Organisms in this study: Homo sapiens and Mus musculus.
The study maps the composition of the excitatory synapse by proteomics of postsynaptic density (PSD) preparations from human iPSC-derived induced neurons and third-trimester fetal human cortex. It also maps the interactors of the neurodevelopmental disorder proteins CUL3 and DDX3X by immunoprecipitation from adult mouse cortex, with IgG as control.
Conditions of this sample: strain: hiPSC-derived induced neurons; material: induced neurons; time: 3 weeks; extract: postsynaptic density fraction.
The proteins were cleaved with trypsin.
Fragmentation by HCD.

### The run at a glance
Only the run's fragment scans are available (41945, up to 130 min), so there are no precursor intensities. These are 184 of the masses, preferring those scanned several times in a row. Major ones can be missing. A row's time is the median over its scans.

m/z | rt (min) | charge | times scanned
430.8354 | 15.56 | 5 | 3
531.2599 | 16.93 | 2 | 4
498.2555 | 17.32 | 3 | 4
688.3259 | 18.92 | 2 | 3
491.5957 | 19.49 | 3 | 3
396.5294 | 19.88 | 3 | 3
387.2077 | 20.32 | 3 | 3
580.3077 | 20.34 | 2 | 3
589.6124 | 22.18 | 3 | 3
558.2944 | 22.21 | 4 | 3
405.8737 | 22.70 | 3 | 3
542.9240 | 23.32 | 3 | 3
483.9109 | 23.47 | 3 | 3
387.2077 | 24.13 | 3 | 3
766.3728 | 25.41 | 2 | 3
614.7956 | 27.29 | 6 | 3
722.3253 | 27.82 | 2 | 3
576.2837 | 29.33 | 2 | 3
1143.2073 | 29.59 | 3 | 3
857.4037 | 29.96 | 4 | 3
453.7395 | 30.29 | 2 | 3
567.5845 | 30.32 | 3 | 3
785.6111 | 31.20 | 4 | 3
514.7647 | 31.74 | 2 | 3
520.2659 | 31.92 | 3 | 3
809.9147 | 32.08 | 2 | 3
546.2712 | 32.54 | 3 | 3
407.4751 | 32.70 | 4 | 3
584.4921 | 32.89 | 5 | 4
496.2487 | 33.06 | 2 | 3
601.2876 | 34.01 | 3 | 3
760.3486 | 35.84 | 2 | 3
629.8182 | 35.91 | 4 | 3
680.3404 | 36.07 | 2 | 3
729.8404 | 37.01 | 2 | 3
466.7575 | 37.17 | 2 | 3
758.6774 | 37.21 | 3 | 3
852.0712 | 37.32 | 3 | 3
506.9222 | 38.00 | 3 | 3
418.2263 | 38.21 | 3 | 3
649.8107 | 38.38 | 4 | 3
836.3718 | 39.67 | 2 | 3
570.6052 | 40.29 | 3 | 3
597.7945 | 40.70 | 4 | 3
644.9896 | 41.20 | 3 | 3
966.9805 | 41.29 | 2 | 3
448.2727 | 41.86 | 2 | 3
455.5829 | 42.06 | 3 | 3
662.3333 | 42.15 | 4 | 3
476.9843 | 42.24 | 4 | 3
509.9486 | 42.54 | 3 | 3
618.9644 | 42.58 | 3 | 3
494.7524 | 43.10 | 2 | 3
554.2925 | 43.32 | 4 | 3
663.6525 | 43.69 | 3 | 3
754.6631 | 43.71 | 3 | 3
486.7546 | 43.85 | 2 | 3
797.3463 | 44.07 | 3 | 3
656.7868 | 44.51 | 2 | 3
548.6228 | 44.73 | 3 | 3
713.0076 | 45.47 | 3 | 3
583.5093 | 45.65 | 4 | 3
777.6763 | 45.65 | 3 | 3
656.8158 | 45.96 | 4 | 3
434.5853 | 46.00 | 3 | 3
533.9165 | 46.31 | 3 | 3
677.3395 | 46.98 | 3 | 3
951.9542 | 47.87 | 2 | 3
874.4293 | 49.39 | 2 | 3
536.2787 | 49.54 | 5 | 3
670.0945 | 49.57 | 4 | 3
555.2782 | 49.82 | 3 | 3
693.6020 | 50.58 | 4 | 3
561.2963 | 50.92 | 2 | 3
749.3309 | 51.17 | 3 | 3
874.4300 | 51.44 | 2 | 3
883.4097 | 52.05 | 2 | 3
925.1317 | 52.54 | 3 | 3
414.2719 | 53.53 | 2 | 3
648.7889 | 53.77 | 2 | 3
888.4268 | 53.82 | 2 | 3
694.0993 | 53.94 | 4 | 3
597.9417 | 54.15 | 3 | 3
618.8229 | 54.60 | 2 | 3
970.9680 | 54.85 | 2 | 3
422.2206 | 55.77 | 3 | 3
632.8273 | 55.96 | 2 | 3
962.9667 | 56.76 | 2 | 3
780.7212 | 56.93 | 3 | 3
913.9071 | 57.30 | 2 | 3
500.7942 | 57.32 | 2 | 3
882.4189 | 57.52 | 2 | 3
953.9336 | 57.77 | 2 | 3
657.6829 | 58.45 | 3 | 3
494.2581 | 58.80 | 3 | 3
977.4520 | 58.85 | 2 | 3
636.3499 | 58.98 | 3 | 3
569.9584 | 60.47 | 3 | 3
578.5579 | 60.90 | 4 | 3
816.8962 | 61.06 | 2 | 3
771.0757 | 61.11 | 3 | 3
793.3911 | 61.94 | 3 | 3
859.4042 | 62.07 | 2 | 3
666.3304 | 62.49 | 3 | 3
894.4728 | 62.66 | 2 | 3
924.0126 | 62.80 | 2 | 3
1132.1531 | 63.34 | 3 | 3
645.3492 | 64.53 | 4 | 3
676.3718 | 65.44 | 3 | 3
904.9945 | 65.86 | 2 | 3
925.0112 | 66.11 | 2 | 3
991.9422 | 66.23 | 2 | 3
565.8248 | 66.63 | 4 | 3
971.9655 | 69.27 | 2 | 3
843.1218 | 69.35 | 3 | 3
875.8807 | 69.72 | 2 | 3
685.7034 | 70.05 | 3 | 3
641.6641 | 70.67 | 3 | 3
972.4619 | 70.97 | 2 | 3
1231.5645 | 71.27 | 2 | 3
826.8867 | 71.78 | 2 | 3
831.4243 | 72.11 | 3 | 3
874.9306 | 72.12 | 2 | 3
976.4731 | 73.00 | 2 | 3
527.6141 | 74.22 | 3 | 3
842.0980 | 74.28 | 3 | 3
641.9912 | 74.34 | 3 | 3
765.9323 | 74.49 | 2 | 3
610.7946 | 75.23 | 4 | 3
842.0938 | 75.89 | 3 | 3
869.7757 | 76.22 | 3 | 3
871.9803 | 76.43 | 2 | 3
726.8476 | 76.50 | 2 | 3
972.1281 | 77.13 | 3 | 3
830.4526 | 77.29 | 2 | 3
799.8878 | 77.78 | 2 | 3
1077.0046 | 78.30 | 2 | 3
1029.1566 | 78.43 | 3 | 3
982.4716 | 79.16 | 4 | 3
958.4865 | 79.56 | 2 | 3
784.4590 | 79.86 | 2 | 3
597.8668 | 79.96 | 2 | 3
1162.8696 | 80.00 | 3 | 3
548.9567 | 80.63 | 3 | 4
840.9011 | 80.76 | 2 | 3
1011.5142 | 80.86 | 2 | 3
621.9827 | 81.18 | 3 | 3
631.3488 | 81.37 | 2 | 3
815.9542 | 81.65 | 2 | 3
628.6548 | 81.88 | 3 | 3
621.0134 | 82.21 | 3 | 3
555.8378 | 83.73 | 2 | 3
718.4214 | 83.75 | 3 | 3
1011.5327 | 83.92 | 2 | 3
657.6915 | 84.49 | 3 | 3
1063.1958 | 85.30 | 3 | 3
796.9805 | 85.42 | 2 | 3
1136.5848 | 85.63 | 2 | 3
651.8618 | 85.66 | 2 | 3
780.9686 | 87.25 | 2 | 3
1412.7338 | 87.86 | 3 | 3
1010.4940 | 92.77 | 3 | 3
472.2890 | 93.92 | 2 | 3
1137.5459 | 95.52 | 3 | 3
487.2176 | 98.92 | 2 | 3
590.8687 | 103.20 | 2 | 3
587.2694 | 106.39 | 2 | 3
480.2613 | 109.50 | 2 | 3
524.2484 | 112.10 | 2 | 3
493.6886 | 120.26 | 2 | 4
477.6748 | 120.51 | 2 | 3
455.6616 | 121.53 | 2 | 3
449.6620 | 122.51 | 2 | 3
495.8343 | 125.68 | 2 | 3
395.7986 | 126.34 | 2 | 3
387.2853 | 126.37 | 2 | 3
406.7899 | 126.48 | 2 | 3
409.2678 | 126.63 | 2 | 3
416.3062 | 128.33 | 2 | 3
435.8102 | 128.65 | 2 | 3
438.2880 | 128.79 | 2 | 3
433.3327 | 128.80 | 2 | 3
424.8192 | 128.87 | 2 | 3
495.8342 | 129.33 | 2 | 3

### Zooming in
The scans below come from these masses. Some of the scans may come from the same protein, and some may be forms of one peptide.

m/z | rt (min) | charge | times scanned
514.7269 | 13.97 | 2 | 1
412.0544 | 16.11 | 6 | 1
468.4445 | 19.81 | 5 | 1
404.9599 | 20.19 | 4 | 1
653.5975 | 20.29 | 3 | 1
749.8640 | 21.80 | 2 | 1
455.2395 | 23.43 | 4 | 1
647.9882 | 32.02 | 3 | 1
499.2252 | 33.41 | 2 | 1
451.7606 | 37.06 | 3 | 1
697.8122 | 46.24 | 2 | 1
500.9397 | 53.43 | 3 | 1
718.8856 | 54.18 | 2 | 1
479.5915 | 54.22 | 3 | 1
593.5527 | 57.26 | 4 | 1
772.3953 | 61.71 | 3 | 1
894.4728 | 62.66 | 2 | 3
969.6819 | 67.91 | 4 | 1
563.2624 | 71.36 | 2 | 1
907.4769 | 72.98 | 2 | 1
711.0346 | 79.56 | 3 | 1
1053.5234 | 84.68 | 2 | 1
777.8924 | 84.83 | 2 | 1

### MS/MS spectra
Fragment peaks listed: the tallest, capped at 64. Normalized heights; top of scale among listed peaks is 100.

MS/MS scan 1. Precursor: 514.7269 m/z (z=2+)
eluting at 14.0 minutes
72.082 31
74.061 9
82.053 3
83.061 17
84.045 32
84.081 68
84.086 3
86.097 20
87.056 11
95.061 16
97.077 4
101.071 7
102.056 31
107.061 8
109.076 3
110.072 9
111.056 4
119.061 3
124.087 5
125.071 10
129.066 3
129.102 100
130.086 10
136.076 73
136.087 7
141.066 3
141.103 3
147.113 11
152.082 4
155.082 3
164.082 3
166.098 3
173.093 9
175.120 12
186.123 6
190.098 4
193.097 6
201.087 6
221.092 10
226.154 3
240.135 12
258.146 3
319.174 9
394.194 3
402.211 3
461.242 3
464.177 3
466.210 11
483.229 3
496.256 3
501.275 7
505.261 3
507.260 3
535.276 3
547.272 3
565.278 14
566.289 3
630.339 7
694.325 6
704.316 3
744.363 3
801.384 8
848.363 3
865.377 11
Interpretation: YGNEVM[Oxidation]GSR (very strong, 99%)
Fragment ions: y(1) = 175.120 | y(3) = 319.174 | y(4) = 466.210 | y(5) = 565.278 | y(6) = 694.325 | y(8) = 865.377 | b(2) = 221.092 | b(4) = 464.177 | y(4)-CH4SO = 402.211 | y(5)-H2O = 547.272 | y(7)-CH4SO = 744.363 | y(8)-CH4SO = 801.384 | y(8)-NH3 = 848.363 | a(2) = 193.097 | imm(V) = 72.082 | imm(E-H2O) = 84.045 | imm(N) = 87.056 | imm(E) = 102.056 | imm(Y) = 136.076

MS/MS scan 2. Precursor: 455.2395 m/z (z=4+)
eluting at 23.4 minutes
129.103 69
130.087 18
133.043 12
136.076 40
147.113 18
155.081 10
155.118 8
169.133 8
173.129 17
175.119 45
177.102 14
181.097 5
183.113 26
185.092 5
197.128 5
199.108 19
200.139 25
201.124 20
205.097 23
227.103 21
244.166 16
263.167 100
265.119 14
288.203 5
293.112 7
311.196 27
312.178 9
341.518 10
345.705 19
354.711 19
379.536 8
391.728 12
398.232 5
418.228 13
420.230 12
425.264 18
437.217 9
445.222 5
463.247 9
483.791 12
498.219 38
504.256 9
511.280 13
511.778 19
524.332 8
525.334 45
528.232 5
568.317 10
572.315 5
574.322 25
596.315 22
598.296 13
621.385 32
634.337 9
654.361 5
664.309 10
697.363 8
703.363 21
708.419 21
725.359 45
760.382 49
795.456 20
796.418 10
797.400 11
Interpretation: ARPEAAEAPEGVDPPRR (strong, 90%)
Fragment ions: y(1) = 175.119 | y(4)^2+ = 263.167 | y(8)^2+ = 463.247 | y(9)^2+ = 511.778 | y(9)^3+ = 341.518 | b(6) = 596.315 | b(7) = 725.359 | b(4)-NH3 = 437.217 | a(7) = 697.363 | int. PEAAE = 498.219

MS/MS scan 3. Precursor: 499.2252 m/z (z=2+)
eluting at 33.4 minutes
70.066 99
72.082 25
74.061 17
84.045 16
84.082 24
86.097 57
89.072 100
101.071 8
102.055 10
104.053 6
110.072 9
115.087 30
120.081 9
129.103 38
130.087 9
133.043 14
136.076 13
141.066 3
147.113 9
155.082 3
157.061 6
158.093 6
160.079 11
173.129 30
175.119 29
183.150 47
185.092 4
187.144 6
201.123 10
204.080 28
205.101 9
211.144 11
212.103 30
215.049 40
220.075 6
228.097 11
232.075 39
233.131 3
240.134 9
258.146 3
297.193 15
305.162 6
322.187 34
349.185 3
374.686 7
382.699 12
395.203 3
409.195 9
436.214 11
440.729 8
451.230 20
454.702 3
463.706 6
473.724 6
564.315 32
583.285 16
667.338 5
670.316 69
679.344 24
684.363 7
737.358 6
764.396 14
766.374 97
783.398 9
Interpretation: AC[Carbamidomethyl]SDLEFR (very strong, 99%)
Fragment ions: y(1) = 175.119 | y(2) = 322.187 | y(3) = 451.230 | y(4) = 564.315 | y(5) = 679.344 | y(6) = 766.374 | y(7)^2+ = 463.706 | b(2) = 232.075 | y(1)-NH3 = 158.093 | y(2)-NH3 = 305.162 | y(6)-H2O^2+ = 374.686 | y(7)-H2O^2+ = 454.702 | a(2) = 204.080 | imm(E-H2O) = 84.045 | imm(L/I) = 86.097 | imm(E) = 102.055 | imm(F) = 120.081 | imm(C(cam)) = 133.043

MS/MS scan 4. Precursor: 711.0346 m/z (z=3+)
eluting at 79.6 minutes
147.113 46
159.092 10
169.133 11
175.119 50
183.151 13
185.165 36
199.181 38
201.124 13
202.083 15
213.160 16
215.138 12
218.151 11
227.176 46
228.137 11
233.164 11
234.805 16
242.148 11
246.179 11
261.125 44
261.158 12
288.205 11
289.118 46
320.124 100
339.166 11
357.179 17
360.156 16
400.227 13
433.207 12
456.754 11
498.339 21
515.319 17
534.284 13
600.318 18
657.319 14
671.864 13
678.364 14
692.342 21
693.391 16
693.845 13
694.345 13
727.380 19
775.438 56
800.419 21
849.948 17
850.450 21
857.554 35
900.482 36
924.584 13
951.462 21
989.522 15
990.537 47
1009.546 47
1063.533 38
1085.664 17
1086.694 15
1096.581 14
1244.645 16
Interpretation: DGFLVEQVFSPHPYPASLK (very strong, 99%)
Fragment ions: y(1) = 147.113 | y(5) = 515.319 | y(7) = 775.438 | y(8)^2+ = 456.754 | y(9) = 1009.546 | y(10) = 1096.581 | y(12)^2+ = 671.864 | y(14)^2+ = 800.419 | y(15)^2+ = 849.948 | b(3) = 320.124 | b(4) = 433.207 | y(4)-NH3^2+ = 201.124 | y(13)-NH3^2+ = 727.380 | int. VEQ-H2O = 339.166 | int. VEQ = 357.179 | y(15)^2+ iso1 = 850.450

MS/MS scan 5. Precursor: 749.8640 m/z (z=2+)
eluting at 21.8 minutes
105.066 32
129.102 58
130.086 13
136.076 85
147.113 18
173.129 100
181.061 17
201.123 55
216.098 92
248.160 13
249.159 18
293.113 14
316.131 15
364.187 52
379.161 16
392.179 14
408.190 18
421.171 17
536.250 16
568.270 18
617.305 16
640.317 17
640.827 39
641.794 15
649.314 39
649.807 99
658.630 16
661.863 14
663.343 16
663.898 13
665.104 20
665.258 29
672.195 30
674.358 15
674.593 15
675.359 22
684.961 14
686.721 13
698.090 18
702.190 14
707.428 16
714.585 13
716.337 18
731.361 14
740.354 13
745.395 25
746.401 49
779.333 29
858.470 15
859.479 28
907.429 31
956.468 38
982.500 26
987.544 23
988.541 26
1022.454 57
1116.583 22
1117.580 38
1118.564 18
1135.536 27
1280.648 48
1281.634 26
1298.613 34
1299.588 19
Interpretation: SIYLDKNEQC[Carbamidomethyl]TK (very strong, 99%)
Fragment ions: y(1) = 147.113 | y(2) = 248.160 | y(3) = 408.190 | y(4) = 536.250 | y(6) = 779.333 | y(7) = 907.429 | y(8) = 1022.454 | y(9) = 1135.536 | y(9)^2+ = 568.270 | y(10) = 1298.613 | y(10)^2+ = 649.807 | b(2) = 201.123 | b(3) = 364.187 | y(1)-H2O = 129.102 | y(1)-NH3 = 130.086 | a(2) = 173.129 | int. YLD = 392.179 | imm(Y) = 136.076

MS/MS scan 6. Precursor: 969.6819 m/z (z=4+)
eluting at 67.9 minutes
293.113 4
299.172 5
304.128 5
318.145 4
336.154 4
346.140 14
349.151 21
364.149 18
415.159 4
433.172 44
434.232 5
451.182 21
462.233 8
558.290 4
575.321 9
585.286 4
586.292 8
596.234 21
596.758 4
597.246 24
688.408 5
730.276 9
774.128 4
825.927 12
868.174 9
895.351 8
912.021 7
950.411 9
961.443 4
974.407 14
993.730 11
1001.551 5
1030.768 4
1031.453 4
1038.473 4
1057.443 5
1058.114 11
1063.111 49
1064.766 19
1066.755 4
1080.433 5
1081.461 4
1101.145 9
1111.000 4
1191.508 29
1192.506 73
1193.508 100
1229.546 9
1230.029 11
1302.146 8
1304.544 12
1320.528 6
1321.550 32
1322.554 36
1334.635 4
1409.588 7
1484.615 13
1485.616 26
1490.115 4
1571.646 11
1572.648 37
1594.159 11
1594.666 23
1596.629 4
Interpretation: LLGQYIPLC[Carbamidomethyl]DEDGYYKPTQ[Deamidated]C[Carbamidomethyl]HGSVGQC[Carbamidomethyl]WC[Carbamidomethyl]VDR (weak, 45%); alternatively LLGQYIPLC[Carbamidomethyl]DEDGYYKPTQC[Carbamidomethyl]HGSVGQ[Deamidated]C[Carbamidomethyl]WC[Carbamidomethyl]VDR (very weak, 10%)
Same sequence; the site is what is uncertain.
Fragment ions under the best match: y(6) = 895.351 | y(8) = 1080.433 | y(16)^2+ = 974.407 | y(17)^2+ = 1038.473 | y(20)^2+ = 1230.029 | y(23)^2+ = 1409.588 | y(26)^2+ = 1594.666 | y(27)^3+ = 1101.145 | b(5) = 575.321 | b(6) = 688.408 | y(18)-H2O^2+ = 1111.000 | y(19)-H2O^2+ = 1192.506 | b(5)-NH3 = 558.290

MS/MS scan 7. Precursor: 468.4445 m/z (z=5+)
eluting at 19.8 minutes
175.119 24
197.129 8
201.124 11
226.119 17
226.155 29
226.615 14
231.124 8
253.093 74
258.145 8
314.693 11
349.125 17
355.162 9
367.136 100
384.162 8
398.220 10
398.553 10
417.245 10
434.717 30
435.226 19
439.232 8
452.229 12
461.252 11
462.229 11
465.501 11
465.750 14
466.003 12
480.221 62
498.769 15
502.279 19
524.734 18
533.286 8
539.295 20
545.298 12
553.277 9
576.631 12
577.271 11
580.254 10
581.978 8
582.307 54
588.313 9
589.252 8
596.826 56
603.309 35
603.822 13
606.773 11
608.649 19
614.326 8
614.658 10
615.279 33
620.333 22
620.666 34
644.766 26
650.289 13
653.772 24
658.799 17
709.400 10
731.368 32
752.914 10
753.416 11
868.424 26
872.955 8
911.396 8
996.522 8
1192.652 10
Interpretation: DHNIPQESPKPVKHQGELER (very strong, 99%)
Fragment ions: y(1) = 175.119 | y(3) = 417.245 | y(5) = 603.309 | y(6) = 731.368 | y(7) = 868.424 | y(7)^2+ = 434.717 | y(8) = 996.522 | y(8)^2+ = 498.769 | y(10) = 1192.652 | y(10)^2+ = 596.826 | y(10)^3+ = 398.220 | y(12)^2+ = 709.400 | y(13)^2+ = 752.914 | y(13)^3+ = 502.279 | y(14)^3+ = 545.298 | y(16)^3+ = 620.333 | b(2) = 253.093 | b(3) = 367.136 | b(4) = 480.221 | b(5) = 577.271 | y(9)-H2O^2+ = 539.295 | y(10)-NH3^2+ = 588.313 | y(15)-NH3^2+ = 872.955 | b(3)-H2O = 349.125 | a(4) = 452.229 | int. PV = 197.129 | int. PQ = 226.119 | int. PK = 226.155 | int. PQE = 355.162 | y(10)^3+ iso1 = 398.553 | y(16)^3+ iso1 = 620.666 | y(13)^2+ iso1 = 753.416

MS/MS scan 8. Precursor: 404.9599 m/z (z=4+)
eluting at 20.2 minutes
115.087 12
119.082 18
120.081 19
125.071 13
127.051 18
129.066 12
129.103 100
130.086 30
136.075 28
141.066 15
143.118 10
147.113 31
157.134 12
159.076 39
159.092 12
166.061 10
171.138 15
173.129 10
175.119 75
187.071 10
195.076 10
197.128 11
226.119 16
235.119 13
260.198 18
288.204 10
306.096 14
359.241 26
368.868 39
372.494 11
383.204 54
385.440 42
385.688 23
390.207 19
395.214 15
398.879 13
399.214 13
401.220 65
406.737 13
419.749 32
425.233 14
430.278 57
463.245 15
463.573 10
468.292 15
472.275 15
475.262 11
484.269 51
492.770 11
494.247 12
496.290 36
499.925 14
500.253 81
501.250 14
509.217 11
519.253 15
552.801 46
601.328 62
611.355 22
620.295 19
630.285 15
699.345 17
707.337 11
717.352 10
Interpretation: TQDAPHEARPPLER (very strong, 98%)
Fragment ions: y(1) = 175.119 | y(5) = 611.355 | y(7)^2+ = 419.749 | y(8)^2+ = 484.269 | y(9)^2+ = 552.801 | y(9)^3+ = 368.868 | y(10)^2+ = 601.328 | y(10)^3+ = 401.220 | y(12)^3+ = 463.245 | y(4)-H2O = 496.290 | y(8)-H2O^2+ = 475.262 | int. HEAR = 494.247

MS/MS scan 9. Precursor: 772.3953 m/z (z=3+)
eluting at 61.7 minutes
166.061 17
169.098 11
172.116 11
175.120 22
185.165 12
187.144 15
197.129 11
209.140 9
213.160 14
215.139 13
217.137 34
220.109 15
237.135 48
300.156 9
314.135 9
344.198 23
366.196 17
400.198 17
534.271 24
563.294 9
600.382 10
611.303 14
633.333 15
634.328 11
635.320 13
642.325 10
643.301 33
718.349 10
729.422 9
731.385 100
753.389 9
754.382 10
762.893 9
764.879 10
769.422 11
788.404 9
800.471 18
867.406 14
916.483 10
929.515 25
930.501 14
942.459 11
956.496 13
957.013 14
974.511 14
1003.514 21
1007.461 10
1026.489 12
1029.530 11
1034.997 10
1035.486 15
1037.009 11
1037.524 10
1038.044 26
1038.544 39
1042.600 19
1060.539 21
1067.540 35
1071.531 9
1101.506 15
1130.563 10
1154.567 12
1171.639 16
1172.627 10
Interpretation: TANSSPIHFAGAQTSLPAFSPGR via the M+1 peak (moderate, 80%)
Fragment ions: y(1) = 175.120 | y(5) = 563.294 | y(6) = 634.328 | y(7) = 731.385 | y(7)^2+ = 366.196 | y(21)^2+ = 1071.531 | b(10) = 1026.489 | b(12) = 1154.567

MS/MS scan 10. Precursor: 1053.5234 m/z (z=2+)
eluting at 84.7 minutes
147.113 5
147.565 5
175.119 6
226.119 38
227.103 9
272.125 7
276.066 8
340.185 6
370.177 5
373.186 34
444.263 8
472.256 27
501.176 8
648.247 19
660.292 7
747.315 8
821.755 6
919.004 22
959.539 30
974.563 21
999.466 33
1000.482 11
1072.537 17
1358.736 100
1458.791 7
Interpretation: DC[Carbamidomethyl]PQFVPASEPNFLLGVSK via the M+1 peak (strong, 90%)
Fragment ions: y(1) = 147.113 | y(9) = 974.563 | y(13) = 1358.736 | b(2) = 276.066 | b(4) = 501.176 | b(5) = 648.247 | b(6) = 747.315 | int. PQF = 373.186 | int. PQFV = 472.256

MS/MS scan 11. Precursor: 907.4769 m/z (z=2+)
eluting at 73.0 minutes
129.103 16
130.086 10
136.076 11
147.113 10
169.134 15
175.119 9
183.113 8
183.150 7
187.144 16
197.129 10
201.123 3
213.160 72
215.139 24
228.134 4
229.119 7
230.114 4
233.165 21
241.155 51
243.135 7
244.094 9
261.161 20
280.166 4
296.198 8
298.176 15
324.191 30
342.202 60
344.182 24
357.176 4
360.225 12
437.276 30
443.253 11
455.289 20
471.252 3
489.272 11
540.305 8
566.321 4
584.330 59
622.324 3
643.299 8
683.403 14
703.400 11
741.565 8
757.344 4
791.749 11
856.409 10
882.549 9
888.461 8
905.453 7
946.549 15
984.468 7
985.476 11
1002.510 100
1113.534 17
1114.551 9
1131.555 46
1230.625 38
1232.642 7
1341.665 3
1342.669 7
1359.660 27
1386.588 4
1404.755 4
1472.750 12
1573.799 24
Interpretation: [Delta:H(2)C(2)]-TITLEVEPSDTIENVK (moderate, 80%)
Fragment ions: y(1) = 147.113 | y(3) = 360.225 | y(4) = 489.272 | y(6) = 703.400 | y(8) = 905.453 | y(9) = 1002.510 | y(10) = 1131.555 | y(11) = 1230.625 | y(12) = 1359.660 | y(13) = 1472.750 | y(14) = 1573.799 | b(2) = 241.155 | b(3) = 342.202 | b(4) = 455.289 | b(5) = 584.330 | b(6) = 683.403 | y(1)-H2O = 129.103 | y(1)-NH3 = 130.086 | y(4)-H2O = 471.252 | y(10)-H2O = 1113.534 | y(12)-H2O = 1341.665 | b(3)-H2O = 324.191 | b(4)-H2O = 437.276 | b(5)-H2O = 566.321 | a(2) = 213.160 | int. IT-CO = 187.144 | int. IT-H2O = 197.129 | int. EV-CO = 201.123 | int. IT = 215.139 | int. EV = 229.119 | int. LE = 243.135 | int. EN = 244.094 | int. TLE = 344.182 | int. IEN = 357.176 | int. TLEV = 443.253 | int. PSDTIE = 643.299

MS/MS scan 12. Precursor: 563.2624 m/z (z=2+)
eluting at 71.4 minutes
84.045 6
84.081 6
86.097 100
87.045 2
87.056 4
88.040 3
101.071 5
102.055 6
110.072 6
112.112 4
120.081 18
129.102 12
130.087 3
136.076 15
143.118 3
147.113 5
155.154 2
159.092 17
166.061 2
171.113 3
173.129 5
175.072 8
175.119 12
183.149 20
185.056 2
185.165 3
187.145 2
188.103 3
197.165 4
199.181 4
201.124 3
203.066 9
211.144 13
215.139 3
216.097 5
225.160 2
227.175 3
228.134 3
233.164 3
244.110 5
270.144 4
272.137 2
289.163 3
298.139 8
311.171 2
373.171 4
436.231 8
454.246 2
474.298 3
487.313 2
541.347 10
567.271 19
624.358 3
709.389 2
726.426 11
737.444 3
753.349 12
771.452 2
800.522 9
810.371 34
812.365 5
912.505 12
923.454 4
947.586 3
Interpretation: DSLGWMFNR (very strong, 99%)
Fragment ions: y(1) = 175.119 | y(2) = 289.163 | y(3) = 436.231 | y(4) = 567.271 | y(5) = 753.349 | y(6) = 810.371 | y(7) = 923.454 | b(2) = 203.066 | b(4) = 373.171 | y(2)-NH3 = 272.137 | b(2)-H2O = 185.056 | b(3)-H2O = 298.139 | a(1) = 88.040 | a(2) = 175.072 | int. LG-CO = 143.118 | int. LG = 171.113 | int. SL-CO = 173.129 | int. SL = 201.124 | int. GW = 244.110 | imm(L/I) = 86.097 | imm(N) = 87.056 | imm(F) = 120.081 | imm(W) = 159.092

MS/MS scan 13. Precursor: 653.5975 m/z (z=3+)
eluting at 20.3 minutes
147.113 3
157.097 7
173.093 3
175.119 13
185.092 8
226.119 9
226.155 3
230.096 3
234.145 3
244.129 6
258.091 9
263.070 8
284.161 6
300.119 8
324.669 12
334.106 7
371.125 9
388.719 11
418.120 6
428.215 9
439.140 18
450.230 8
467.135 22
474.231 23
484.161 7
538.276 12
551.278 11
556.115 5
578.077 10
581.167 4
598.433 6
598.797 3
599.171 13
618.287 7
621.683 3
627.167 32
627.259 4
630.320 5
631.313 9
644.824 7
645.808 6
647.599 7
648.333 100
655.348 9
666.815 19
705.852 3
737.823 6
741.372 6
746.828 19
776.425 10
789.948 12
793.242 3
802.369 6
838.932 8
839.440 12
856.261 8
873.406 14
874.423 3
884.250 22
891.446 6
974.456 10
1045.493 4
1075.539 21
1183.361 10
Interpretation: C[Pyro-carbamidomethyl]EGHC[Carbamidomethyl]PC[Carbamidomethyl]PSDKPTSTSR (moderate, 70%)
Fragment ions: y(1) = 175.119 | y(4) = 450.230 | y(5) = 551.278 | y(6) = 648.333 | y(6)^2+ = 324.669 | y(7) = 776.425 | y(7)^2+ = 388.719 | y(8) = 891.446 | y(10) = 1075.539 | y(10)^2+ = 538.276 | y(11)^2+ = 618.287 | y(12)^2+ = 666.815 | y(13)^2+ = 746.828 | b(4) = 467.135 | b(5) = 627.167 | b(7) = 884.250 | b(10) = 1183.361 | y(6)-H2O = 630.320 | y(6)-NH3 = 631.313 | y(8)-NH3 = 874.423 | y(13)-H2O^2+ = 737.823 | a(4) = 439.140 | a(5) = 599.171 | p-H2O^3+ = 647.599 | int. PS-CO = 157.097 | int. PS = 185.092 | int. KP = 226.155 | int. C[Carbamidomethyl]P-CO = 230.096 | int. DK = 244.129 | int. C[Carbamidomethyl]P = 258.091 | int. PSD = 300.119 | int. C[Carbamidomethyl]PC[Carbamidomethyl] = 418.120 | int. PSDK = 428.215 | int. EGHC[Carbamidomethyl] = 484.161

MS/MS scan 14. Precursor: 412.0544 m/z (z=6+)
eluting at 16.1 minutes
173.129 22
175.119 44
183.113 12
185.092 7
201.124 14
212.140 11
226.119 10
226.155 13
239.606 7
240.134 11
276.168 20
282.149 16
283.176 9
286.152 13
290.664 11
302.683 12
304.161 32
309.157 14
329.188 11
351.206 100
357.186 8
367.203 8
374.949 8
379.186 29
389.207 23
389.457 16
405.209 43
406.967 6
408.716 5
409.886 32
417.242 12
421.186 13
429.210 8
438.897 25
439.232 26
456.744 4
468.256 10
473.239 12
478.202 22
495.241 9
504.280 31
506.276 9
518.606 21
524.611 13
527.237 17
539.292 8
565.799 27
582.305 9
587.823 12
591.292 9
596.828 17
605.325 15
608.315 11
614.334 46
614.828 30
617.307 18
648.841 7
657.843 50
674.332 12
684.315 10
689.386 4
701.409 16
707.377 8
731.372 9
Interpretation: KDHNIPQESPKPVKHQGELER via the M+1 peak (strong, 85%)
Fragment ions: y(1) = 175.119 | y(2) = 304.161 | y(3) = 417.242 | y(6) = 731.372 | y(10)^2+ = 596.828 | b(5) = 608.315 | y(2)-H2O = 286.152 | y(6)-H2O^2+ = 357.186 | y(9)-H2O^2+ = 539.292 | y(10)-H2O^2+ = 587.823 | b(2)-H2O = 226.119 | b(4)-NH3 = 478.202 | b(4)-NH3^2+ = 239.606 | b(5)-NH3 = 591.292

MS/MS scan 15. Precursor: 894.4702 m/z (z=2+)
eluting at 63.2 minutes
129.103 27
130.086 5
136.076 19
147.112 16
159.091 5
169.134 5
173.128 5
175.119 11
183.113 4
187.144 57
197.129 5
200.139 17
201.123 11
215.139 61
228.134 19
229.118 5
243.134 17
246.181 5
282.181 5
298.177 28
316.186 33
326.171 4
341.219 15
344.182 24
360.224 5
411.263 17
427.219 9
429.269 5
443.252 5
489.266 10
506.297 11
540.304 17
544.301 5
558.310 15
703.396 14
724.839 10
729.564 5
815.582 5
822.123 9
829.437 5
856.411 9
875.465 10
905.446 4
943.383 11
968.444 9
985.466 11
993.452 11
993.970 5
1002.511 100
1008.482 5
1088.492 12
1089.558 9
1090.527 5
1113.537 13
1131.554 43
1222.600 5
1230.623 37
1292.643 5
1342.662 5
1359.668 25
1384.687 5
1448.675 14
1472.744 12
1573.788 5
Interpretation: TITLEVEPSDTIENVK (very strong, 99%)
Fragment ions: y(1) = 147.112 | y(2) = 246.181 | y(3) = 360.224 | y(4) = 489.266 | y(6) = 703.396 | y(8) = 905.446 | y(9) = 1002.511 | y(10) = 1131.554 | y(11) = 1230.623 | y(12) = 1359.668 | y(13) = 1472.744 | y(14) = 1573.788 | b(2) = 215.139 | b(3) = 316.186 | b(4) = 429.269 | b(5) = 558.310 | y(1)-H2O = 129.103 | y(1)-NH3 = 130.086 | y(10)-H2O = 1113.537 | b(2)-H2O = 197.129 | b(3)-H2O = 298.177 | b(4)-H2O = 411.263 | b(5)-H2O = 540.304 | a(2) = 187.144 | int. EV-CO = 201.123 | int. EV = 229.118 | int. LE = 243.134 | int. VEP = 326.171 | int. TLE = 344.182 | int. TLEV = 443.252

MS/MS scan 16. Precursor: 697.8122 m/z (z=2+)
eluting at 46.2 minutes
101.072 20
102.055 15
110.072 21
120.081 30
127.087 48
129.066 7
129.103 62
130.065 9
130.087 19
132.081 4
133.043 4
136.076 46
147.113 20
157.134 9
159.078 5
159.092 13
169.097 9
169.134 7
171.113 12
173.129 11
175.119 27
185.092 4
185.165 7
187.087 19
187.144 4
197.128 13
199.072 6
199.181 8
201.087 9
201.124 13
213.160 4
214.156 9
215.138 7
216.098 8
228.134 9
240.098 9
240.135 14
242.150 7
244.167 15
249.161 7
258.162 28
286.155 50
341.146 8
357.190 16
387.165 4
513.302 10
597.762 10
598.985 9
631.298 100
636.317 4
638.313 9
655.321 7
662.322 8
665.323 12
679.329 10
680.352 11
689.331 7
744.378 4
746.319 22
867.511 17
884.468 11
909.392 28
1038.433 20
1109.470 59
Interpretation: VWAEYDPAAC[Carbamidomethyl]GR (very strong, 99%)
Fragment ions: y(1) = 175.119 | y(6) = 631.298 | y(7) = 746.319 | y(8) = 909.392 | y(9) = 1038.433 | y(10) = 1109.470 | b(2) = 286.155 | b(3) = 357.190 | a(2) = 258.162 | int. PAA = 240.135 | int. WAE = 387.165 | imm(E) = 102.055 | imm(C(cam)) = 133.043 | imm(Y) = 136.076 | imm(W) = 159.092

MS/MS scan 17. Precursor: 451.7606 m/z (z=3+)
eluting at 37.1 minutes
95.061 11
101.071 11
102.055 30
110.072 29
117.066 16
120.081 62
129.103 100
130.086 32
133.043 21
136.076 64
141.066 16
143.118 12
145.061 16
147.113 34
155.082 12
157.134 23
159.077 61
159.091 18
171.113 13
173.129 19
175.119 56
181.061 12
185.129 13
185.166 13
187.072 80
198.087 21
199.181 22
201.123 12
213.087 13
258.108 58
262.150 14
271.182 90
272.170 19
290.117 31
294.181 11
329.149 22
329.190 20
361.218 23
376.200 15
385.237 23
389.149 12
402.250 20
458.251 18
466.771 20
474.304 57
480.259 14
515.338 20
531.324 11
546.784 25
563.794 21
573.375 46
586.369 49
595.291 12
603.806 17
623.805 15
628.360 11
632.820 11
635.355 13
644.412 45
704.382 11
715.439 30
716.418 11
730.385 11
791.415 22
Interpretation: no confident match

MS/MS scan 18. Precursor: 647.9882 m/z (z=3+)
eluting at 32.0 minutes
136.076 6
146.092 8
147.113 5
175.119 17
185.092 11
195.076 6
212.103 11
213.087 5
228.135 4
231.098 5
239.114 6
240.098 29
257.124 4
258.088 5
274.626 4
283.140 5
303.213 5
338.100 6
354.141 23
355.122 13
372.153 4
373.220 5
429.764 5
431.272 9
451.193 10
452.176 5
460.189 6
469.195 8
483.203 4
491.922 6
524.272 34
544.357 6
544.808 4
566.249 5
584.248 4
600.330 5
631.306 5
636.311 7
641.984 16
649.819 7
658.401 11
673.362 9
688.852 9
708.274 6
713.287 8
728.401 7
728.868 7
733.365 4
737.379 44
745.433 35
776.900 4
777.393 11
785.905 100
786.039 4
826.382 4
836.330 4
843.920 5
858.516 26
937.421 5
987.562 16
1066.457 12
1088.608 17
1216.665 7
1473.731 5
Interpretation: QQDPPC[Carbamidomethyl]QTELSNIQKR (very strong, 99%)
Fragment ions: y(1) = 175.119 | y(2) = 303.213 | y(3) = 431.272 | y(4) = 544.357 | y(5) = 658.401 | y(6) = 745.433 | y(6)^2+ = 373.220 | y(7) = 858.516 | y(7)^2+ = 429.764 | y(8) = 987.562 | y(9) = 1088.608 | y(9)^2+ = 544.808 | y(10) = 1216.665 | y(11)^2+ = 688.852 | y(12)^2+ = 737.379 | y(13)^2+ = 785.905 | y(13)^3+ = 524.272 | b(2) = 257.124 | b(3) = 372.153 | y(6)-NH3 = 728.401 | y(12)-NH3^2+ = 728.868 | y(13)-H2O^2+ = 776.900 | y(13)-NH3^2+ = 777.393 | b(2)-H2O = 239.114 | b(2)-NH3 = 240.098 | b(3)-H2O = 354.141 | b(3)-NH3 = 355.122 | b(4)-H2O = 451.193 | b(4)-NH3 = 452.176 | b(6)-H2O = 708.274 | b(7)-H2O = 836.330 | p-H2O^3+ = 641.984 | int. DP-CO = 185.092 | int. DP = 213.087 | int. NI = 228.135 | int. TE = 231.098 | int. PPC[Carbamidomethyl]Q = 483.203 | int. PPC[Carbamidomethyl]QT = 584.248

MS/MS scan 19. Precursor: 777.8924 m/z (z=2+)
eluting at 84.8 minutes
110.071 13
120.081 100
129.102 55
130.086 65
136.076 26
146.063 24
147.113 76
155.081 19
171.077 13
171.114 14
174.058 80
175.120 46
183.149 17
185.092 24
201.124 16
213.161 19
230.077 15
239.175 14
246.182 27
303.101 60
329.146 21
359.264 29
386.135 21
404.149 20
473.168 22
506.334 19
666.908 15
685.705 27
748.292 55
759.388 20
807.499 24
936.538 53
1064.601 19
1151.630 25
Interpretation: [Acetyl]-METSQETSLFLVK (very strong, 99%)
Fragment ions: y(1) = 147.113 | y(2) = 246.182 | y(3) = 359.264 | y(4) = 506.334 | y(7) = 807.499 | y(8) = 936.538 | y(9) = 1064.601 | y(10) = 1151.630 | b(1) = 174.058 | b(2) = 303.101 | b(3) = 404.149 | y(1)-H2O = 129.102 | y(1)-NH3 = 130.086 | b(3)-H2O = 386.135 | b(4)-H2O = 473.168 | a(1) = 146.063 | int. SL = 201.124 | int. LV = 213.161 | imm(F) = 120.081

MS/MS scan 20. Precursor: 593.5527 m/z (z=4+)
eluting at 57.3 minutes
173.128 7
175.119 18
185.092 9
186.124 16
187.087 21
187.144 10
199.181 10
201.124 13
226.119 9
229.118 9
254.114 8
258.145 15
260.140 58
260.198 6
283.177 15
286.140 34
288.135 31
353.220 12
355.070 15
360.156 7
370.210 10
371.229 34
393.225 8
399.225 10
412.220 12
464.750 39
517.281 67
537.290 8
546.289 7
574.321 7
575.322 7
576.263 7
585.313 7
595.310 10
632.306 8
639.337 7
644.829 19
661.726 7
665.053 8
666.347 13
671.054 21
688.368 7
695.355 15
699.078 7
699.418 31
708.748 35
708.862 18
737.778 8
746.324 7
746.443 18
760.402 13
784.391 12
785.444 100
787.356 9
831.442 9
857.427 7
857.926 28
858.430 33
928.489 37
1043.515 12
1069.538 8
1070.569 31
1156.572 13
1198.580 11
Interpretation: TWSPGKPFDQALDPAKDPC[Carbamidomethyl]LK (very strong, 99%)
Fragment ions: y(2) = 260.198 | y(4) = 517.281 | y(5) = 632.306 | y(6) = 760.402 | y(7) = 831.442 | y(8) = 928.489 | y(8)^2+ = 464.750 | y(9) = 1043.515 | y(15)^2+ = 857.926 | y(18)^3+ = 666.347 | y(19)^3+ = 695.355 | b(2) = 288.135 | a(2) = 260.140 | int. PGK = 283.177 | int. PFD = 360.156 | int. SPGK = 370.210 | int. DPAK = 412.220 | y(15)^2+ iso1 = 858.430

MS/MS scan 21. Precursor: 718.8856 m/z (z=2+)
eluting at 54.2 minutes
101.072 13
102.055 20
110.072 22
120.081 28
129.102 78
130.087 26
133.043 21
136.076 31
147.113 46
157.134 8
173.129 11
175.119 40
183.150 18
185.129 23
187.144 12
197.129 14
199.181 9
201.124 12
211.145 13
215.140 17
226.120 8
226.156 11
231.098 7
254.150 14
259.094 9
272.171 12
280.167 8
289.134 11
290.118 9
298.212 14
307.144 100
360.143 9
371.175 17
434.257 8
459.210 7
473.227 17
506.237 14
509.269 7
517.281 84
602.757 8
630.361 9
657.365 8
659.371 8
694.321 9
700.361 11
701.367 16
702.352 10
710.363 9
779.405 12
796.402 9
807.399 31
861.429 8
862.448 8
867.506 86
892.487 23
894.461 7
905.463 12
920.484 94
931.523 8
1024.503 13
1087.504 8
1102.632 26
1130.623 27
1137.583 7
Interpretation: SRFDTSILPIC[Carbamidomethyl]K (very strong, 99%)
Fragment ions: y(1) = 147.113 | y(2) = 307.144 | y(4) = 517.281 | y(5) = 630.361 | y(8) = 931.523 | b(4) = 506.237 | b(6) = 694.321 | b(7) = 807.399 | b(8) = 920.484 | b(9)^2+ = 509.269 | b(10) = 1130.623 | y(1)-H2O = 129.102 | y(1)-NH3 = 130.087 | y(2)-H2O = 289.134 | y(2)-NH3 = 290.118 | a(7) = 779.405 | a(8) = 892.487 | a(10) = 1102.632 | p-NH3^2+ = 710.363 | int. PIC[Carbamidomethyl] = 371.175 | imm(F) = 120.081 | imm(C(cam)) = 133.043

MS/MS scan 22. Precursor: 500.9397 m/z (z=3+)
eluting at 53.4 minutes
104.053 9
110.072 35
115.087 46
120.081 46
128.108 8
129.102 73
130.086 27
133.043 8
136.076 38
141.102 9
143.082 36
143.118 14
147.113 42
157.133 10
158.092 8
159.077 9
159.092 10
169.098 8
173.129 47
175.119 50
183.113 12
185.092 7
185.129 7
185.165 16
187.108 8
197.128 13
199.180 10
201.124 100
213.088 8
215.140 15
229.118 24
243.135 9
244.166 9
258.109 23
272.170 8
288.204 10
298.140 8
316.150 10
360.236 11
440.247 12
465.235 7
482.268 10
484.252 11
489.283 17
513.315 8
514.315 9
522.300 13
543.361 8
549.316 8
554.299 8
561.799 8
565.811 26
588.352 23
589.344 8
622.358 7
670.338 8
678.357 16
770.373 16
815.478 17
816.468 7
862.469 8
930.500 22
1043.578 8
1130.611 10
Interpretation: AADISLDNLVEGKR (very strong, 99%)
Fragment ions: y(1) = 175.119 | y(3) = 360.236 | y(4) = 489.283 | y(5) = 588.352 | y(7) = 815.478 | y(8) = 930.500 | y(9) = 1043.578 | y(9)^2+ = 522.300 | y(10) = 1130.611 | y(10)^2+ = 565.811 | y(11)^2+ = 622.358 | b(2) = 143.082 | b(3) = 258.109 | y(1)-NH3 = 158.092 | a(2) = 115.087 | int. DIS-H2O = 298.140 | int. DIS = 316.150

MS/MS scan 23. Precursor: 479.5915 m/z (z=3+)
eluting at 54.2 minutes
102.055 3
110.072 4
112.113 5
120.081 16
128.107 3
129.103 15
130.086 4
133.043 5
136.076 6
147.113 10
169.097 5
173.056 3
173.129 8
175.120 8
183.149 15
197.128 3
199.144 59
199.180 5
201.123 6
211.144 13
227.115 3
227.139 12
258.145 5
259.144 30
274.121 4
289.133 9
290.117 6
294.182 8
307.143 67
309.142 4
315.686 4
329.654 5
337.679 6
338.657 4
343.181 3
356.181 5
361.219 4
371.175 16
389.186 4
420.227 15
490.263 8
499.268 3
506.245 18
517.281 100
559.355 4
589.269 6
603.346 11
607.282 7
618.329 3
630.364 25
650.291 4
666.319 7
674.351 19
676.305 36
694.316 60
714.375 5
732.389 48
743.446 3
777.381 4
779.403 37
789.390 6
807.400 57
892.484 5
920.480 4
The same neutral mass as scan 21, in a different charge state and at about the same time. Shared peaks include that scan's b(6), b(7), b(8), y(1), y(2), y(4) and y(5).
Interpretation: SRFDTSILPIC[Carbamidomethyl]K (very strong, 99%)
Fragment ions: y(1) = 147.113 | y(2) = 307.143 | y(3) = 420.227 | y(4) = 517.281 | y(4)^2+ = 259.144 | y(5) = 630.364 | y(5)^2+ = 315.686 | y(6) = 743.446 | b(5) = 607.282 | b(6) = 694.316 | b(7) = 807.400 | b(8) = 920.480 | y(1)-H2O = 129.103 | y(1)-NH3 = 130.086 | y(2)-H2O = 289.133 | y(2)-NH3 = 290.117 | y(4)-H2O = 499.268 | b(2)-NH3 = 227.115 | b(5)-H2O = 589.269 | b(6)-H2O = 676.305 | b(6)-H2O^2+ = 338.657 | b(7)-H2O = 789.390 | a(6) = 666.319 | a(7) = 779.403 | a(8) = 892.484 | int. SI-CO = 173.129 | int. LP-CO = 183.149 | int. SI = 201.123 | int. LP = 211.144 | int. IC[Carbamidomethyl] = 274.121 | int. PIC[Carbamidomethyl] = 371.175 | imm(F) = 120.081 | imm(C(cam)) = 133.043

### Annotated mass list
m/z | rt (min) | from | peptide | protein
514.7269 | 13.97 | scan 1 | YGNEVM[Oxidation]GSR | SPOCK3
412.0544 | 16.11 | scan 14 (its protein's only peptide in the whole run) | KDHNIPQESPKPVKHQGELER via the M+1 peak | MYH10 (rests on one peptide)
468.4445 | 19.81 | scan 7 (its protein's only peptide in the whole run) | DHNIPQESPKPVKHQGELER | MYH10 (rests on one peptide)
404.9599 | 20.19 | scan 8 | TQDAPHEARPPLER | CACNA1B
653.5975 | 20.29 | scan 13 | C[Pyro-carbamidomethyl]EGHC[Carbamidomethyl]PC[Carbamidomethyl]PSDKPTSTSR (uncertain) | SPOCK3, if the peptide is right
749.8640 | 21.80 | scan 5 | SIYLDKNEQC[Carbamidomethyl]TK | SPOCK3
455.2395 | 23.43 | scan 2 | ARPEAAEAPEGVDPPRR | CACNA1B
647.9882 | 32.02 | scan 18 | QQDPPC[Carbamidomethyl]QTELSNIQKR | SPOCK3
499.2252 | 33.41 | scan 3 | AC[Carbamidomethyl]SDLEFR | SPOCK3
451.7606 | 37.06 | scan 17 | no label | -
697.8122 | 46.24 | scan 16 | VWAEYDPAAC[Carbamidomethyl]GR | CACNA1B (or a close relative)
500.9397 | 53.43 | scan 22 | AADISLDNLVEGKR | TP53BP1
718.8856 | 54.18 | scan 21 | SRFDTSILPIC[Carbamidomethyl]K | SPOCK3
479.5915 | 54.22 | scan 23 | SRFDTSILPIC[Carbamidomethyl]K | SPOCK3
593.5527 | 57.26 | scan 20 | TWSPGKPFDQALDPAKDPC[Carbamidomethyl]LK | SPOCK3
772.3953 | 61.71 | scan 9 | TANSSPIHFAGAQTSLPAFSPGR via the M+1 peak (uncertain) | CACNA1B, if the peptide is right
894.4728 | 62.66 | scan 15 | TITLEVEPSDTIENVK | UBA52 (or a close relative)
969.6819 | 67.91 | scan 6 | LLGQYIPLC[Carbamidomethyl]DEDGYYKPTQ[Deamidated]C[Carbamidomethyl]HGSVGQC[Carbamidomethyl]WC[Carbamidomethyl]VDR (only a guess) | SPOCK3, if the peptide is right
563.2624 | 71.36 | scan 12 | DSLGWMFNR | SPOCK3
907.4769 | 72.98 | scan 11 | [Delta:H(2)C(2)]-TITLEVEPSDTIENVK (uncertain) | UBA52 (or a close relative), if the peptide is right
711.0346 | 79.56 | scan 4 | DGFLVEQVFSPHPYPASLK | MINAR1
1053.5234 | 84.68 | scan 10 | DC[Carbamidomethyl]PQFVPASEPNFLLGVSK via the M+1 peak | MINAR1
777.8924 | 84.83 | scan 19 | [Acetyl]-METSQETSLFLVK | MINAR1

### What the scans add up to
- Scans 1, 3, 5, 12, 18, 20, 21 and 23: 7 peptides of Testican-3 (SPOCK3, Q9BQ16). These scans cover residues 72-92, 200-207, 239-259, 275-286, 312-327 and 365-373 of its 436 residues. Scans 6 and 13 may belong here too.
- Scans 2, 8 and 16: 3 peptides of Voltage-dependent N-type calcium channel subunit alpha-1B (CACNA1B, Q00975). These scans cover residues 834-850, 1732-1743 and 1944-1957 of its 2339 residues. 1 of the peptides could also come from a close relative. Scan 9 may belong here too.
- Scans 4, 10 and 19: 3 peptides of Major intrinsically disordered Notch2-binding receptor 1 (MINAR1, Q9UPX6). These scans cover residues 1-13, 165-183 and 785-803 of its 916 residues.
- Scans 7 and 14: 2 peptides of Isoform 4 of Myosin-10 (MYH10, P35580-4). These scans cover residues 206-226 of its 2007 residues.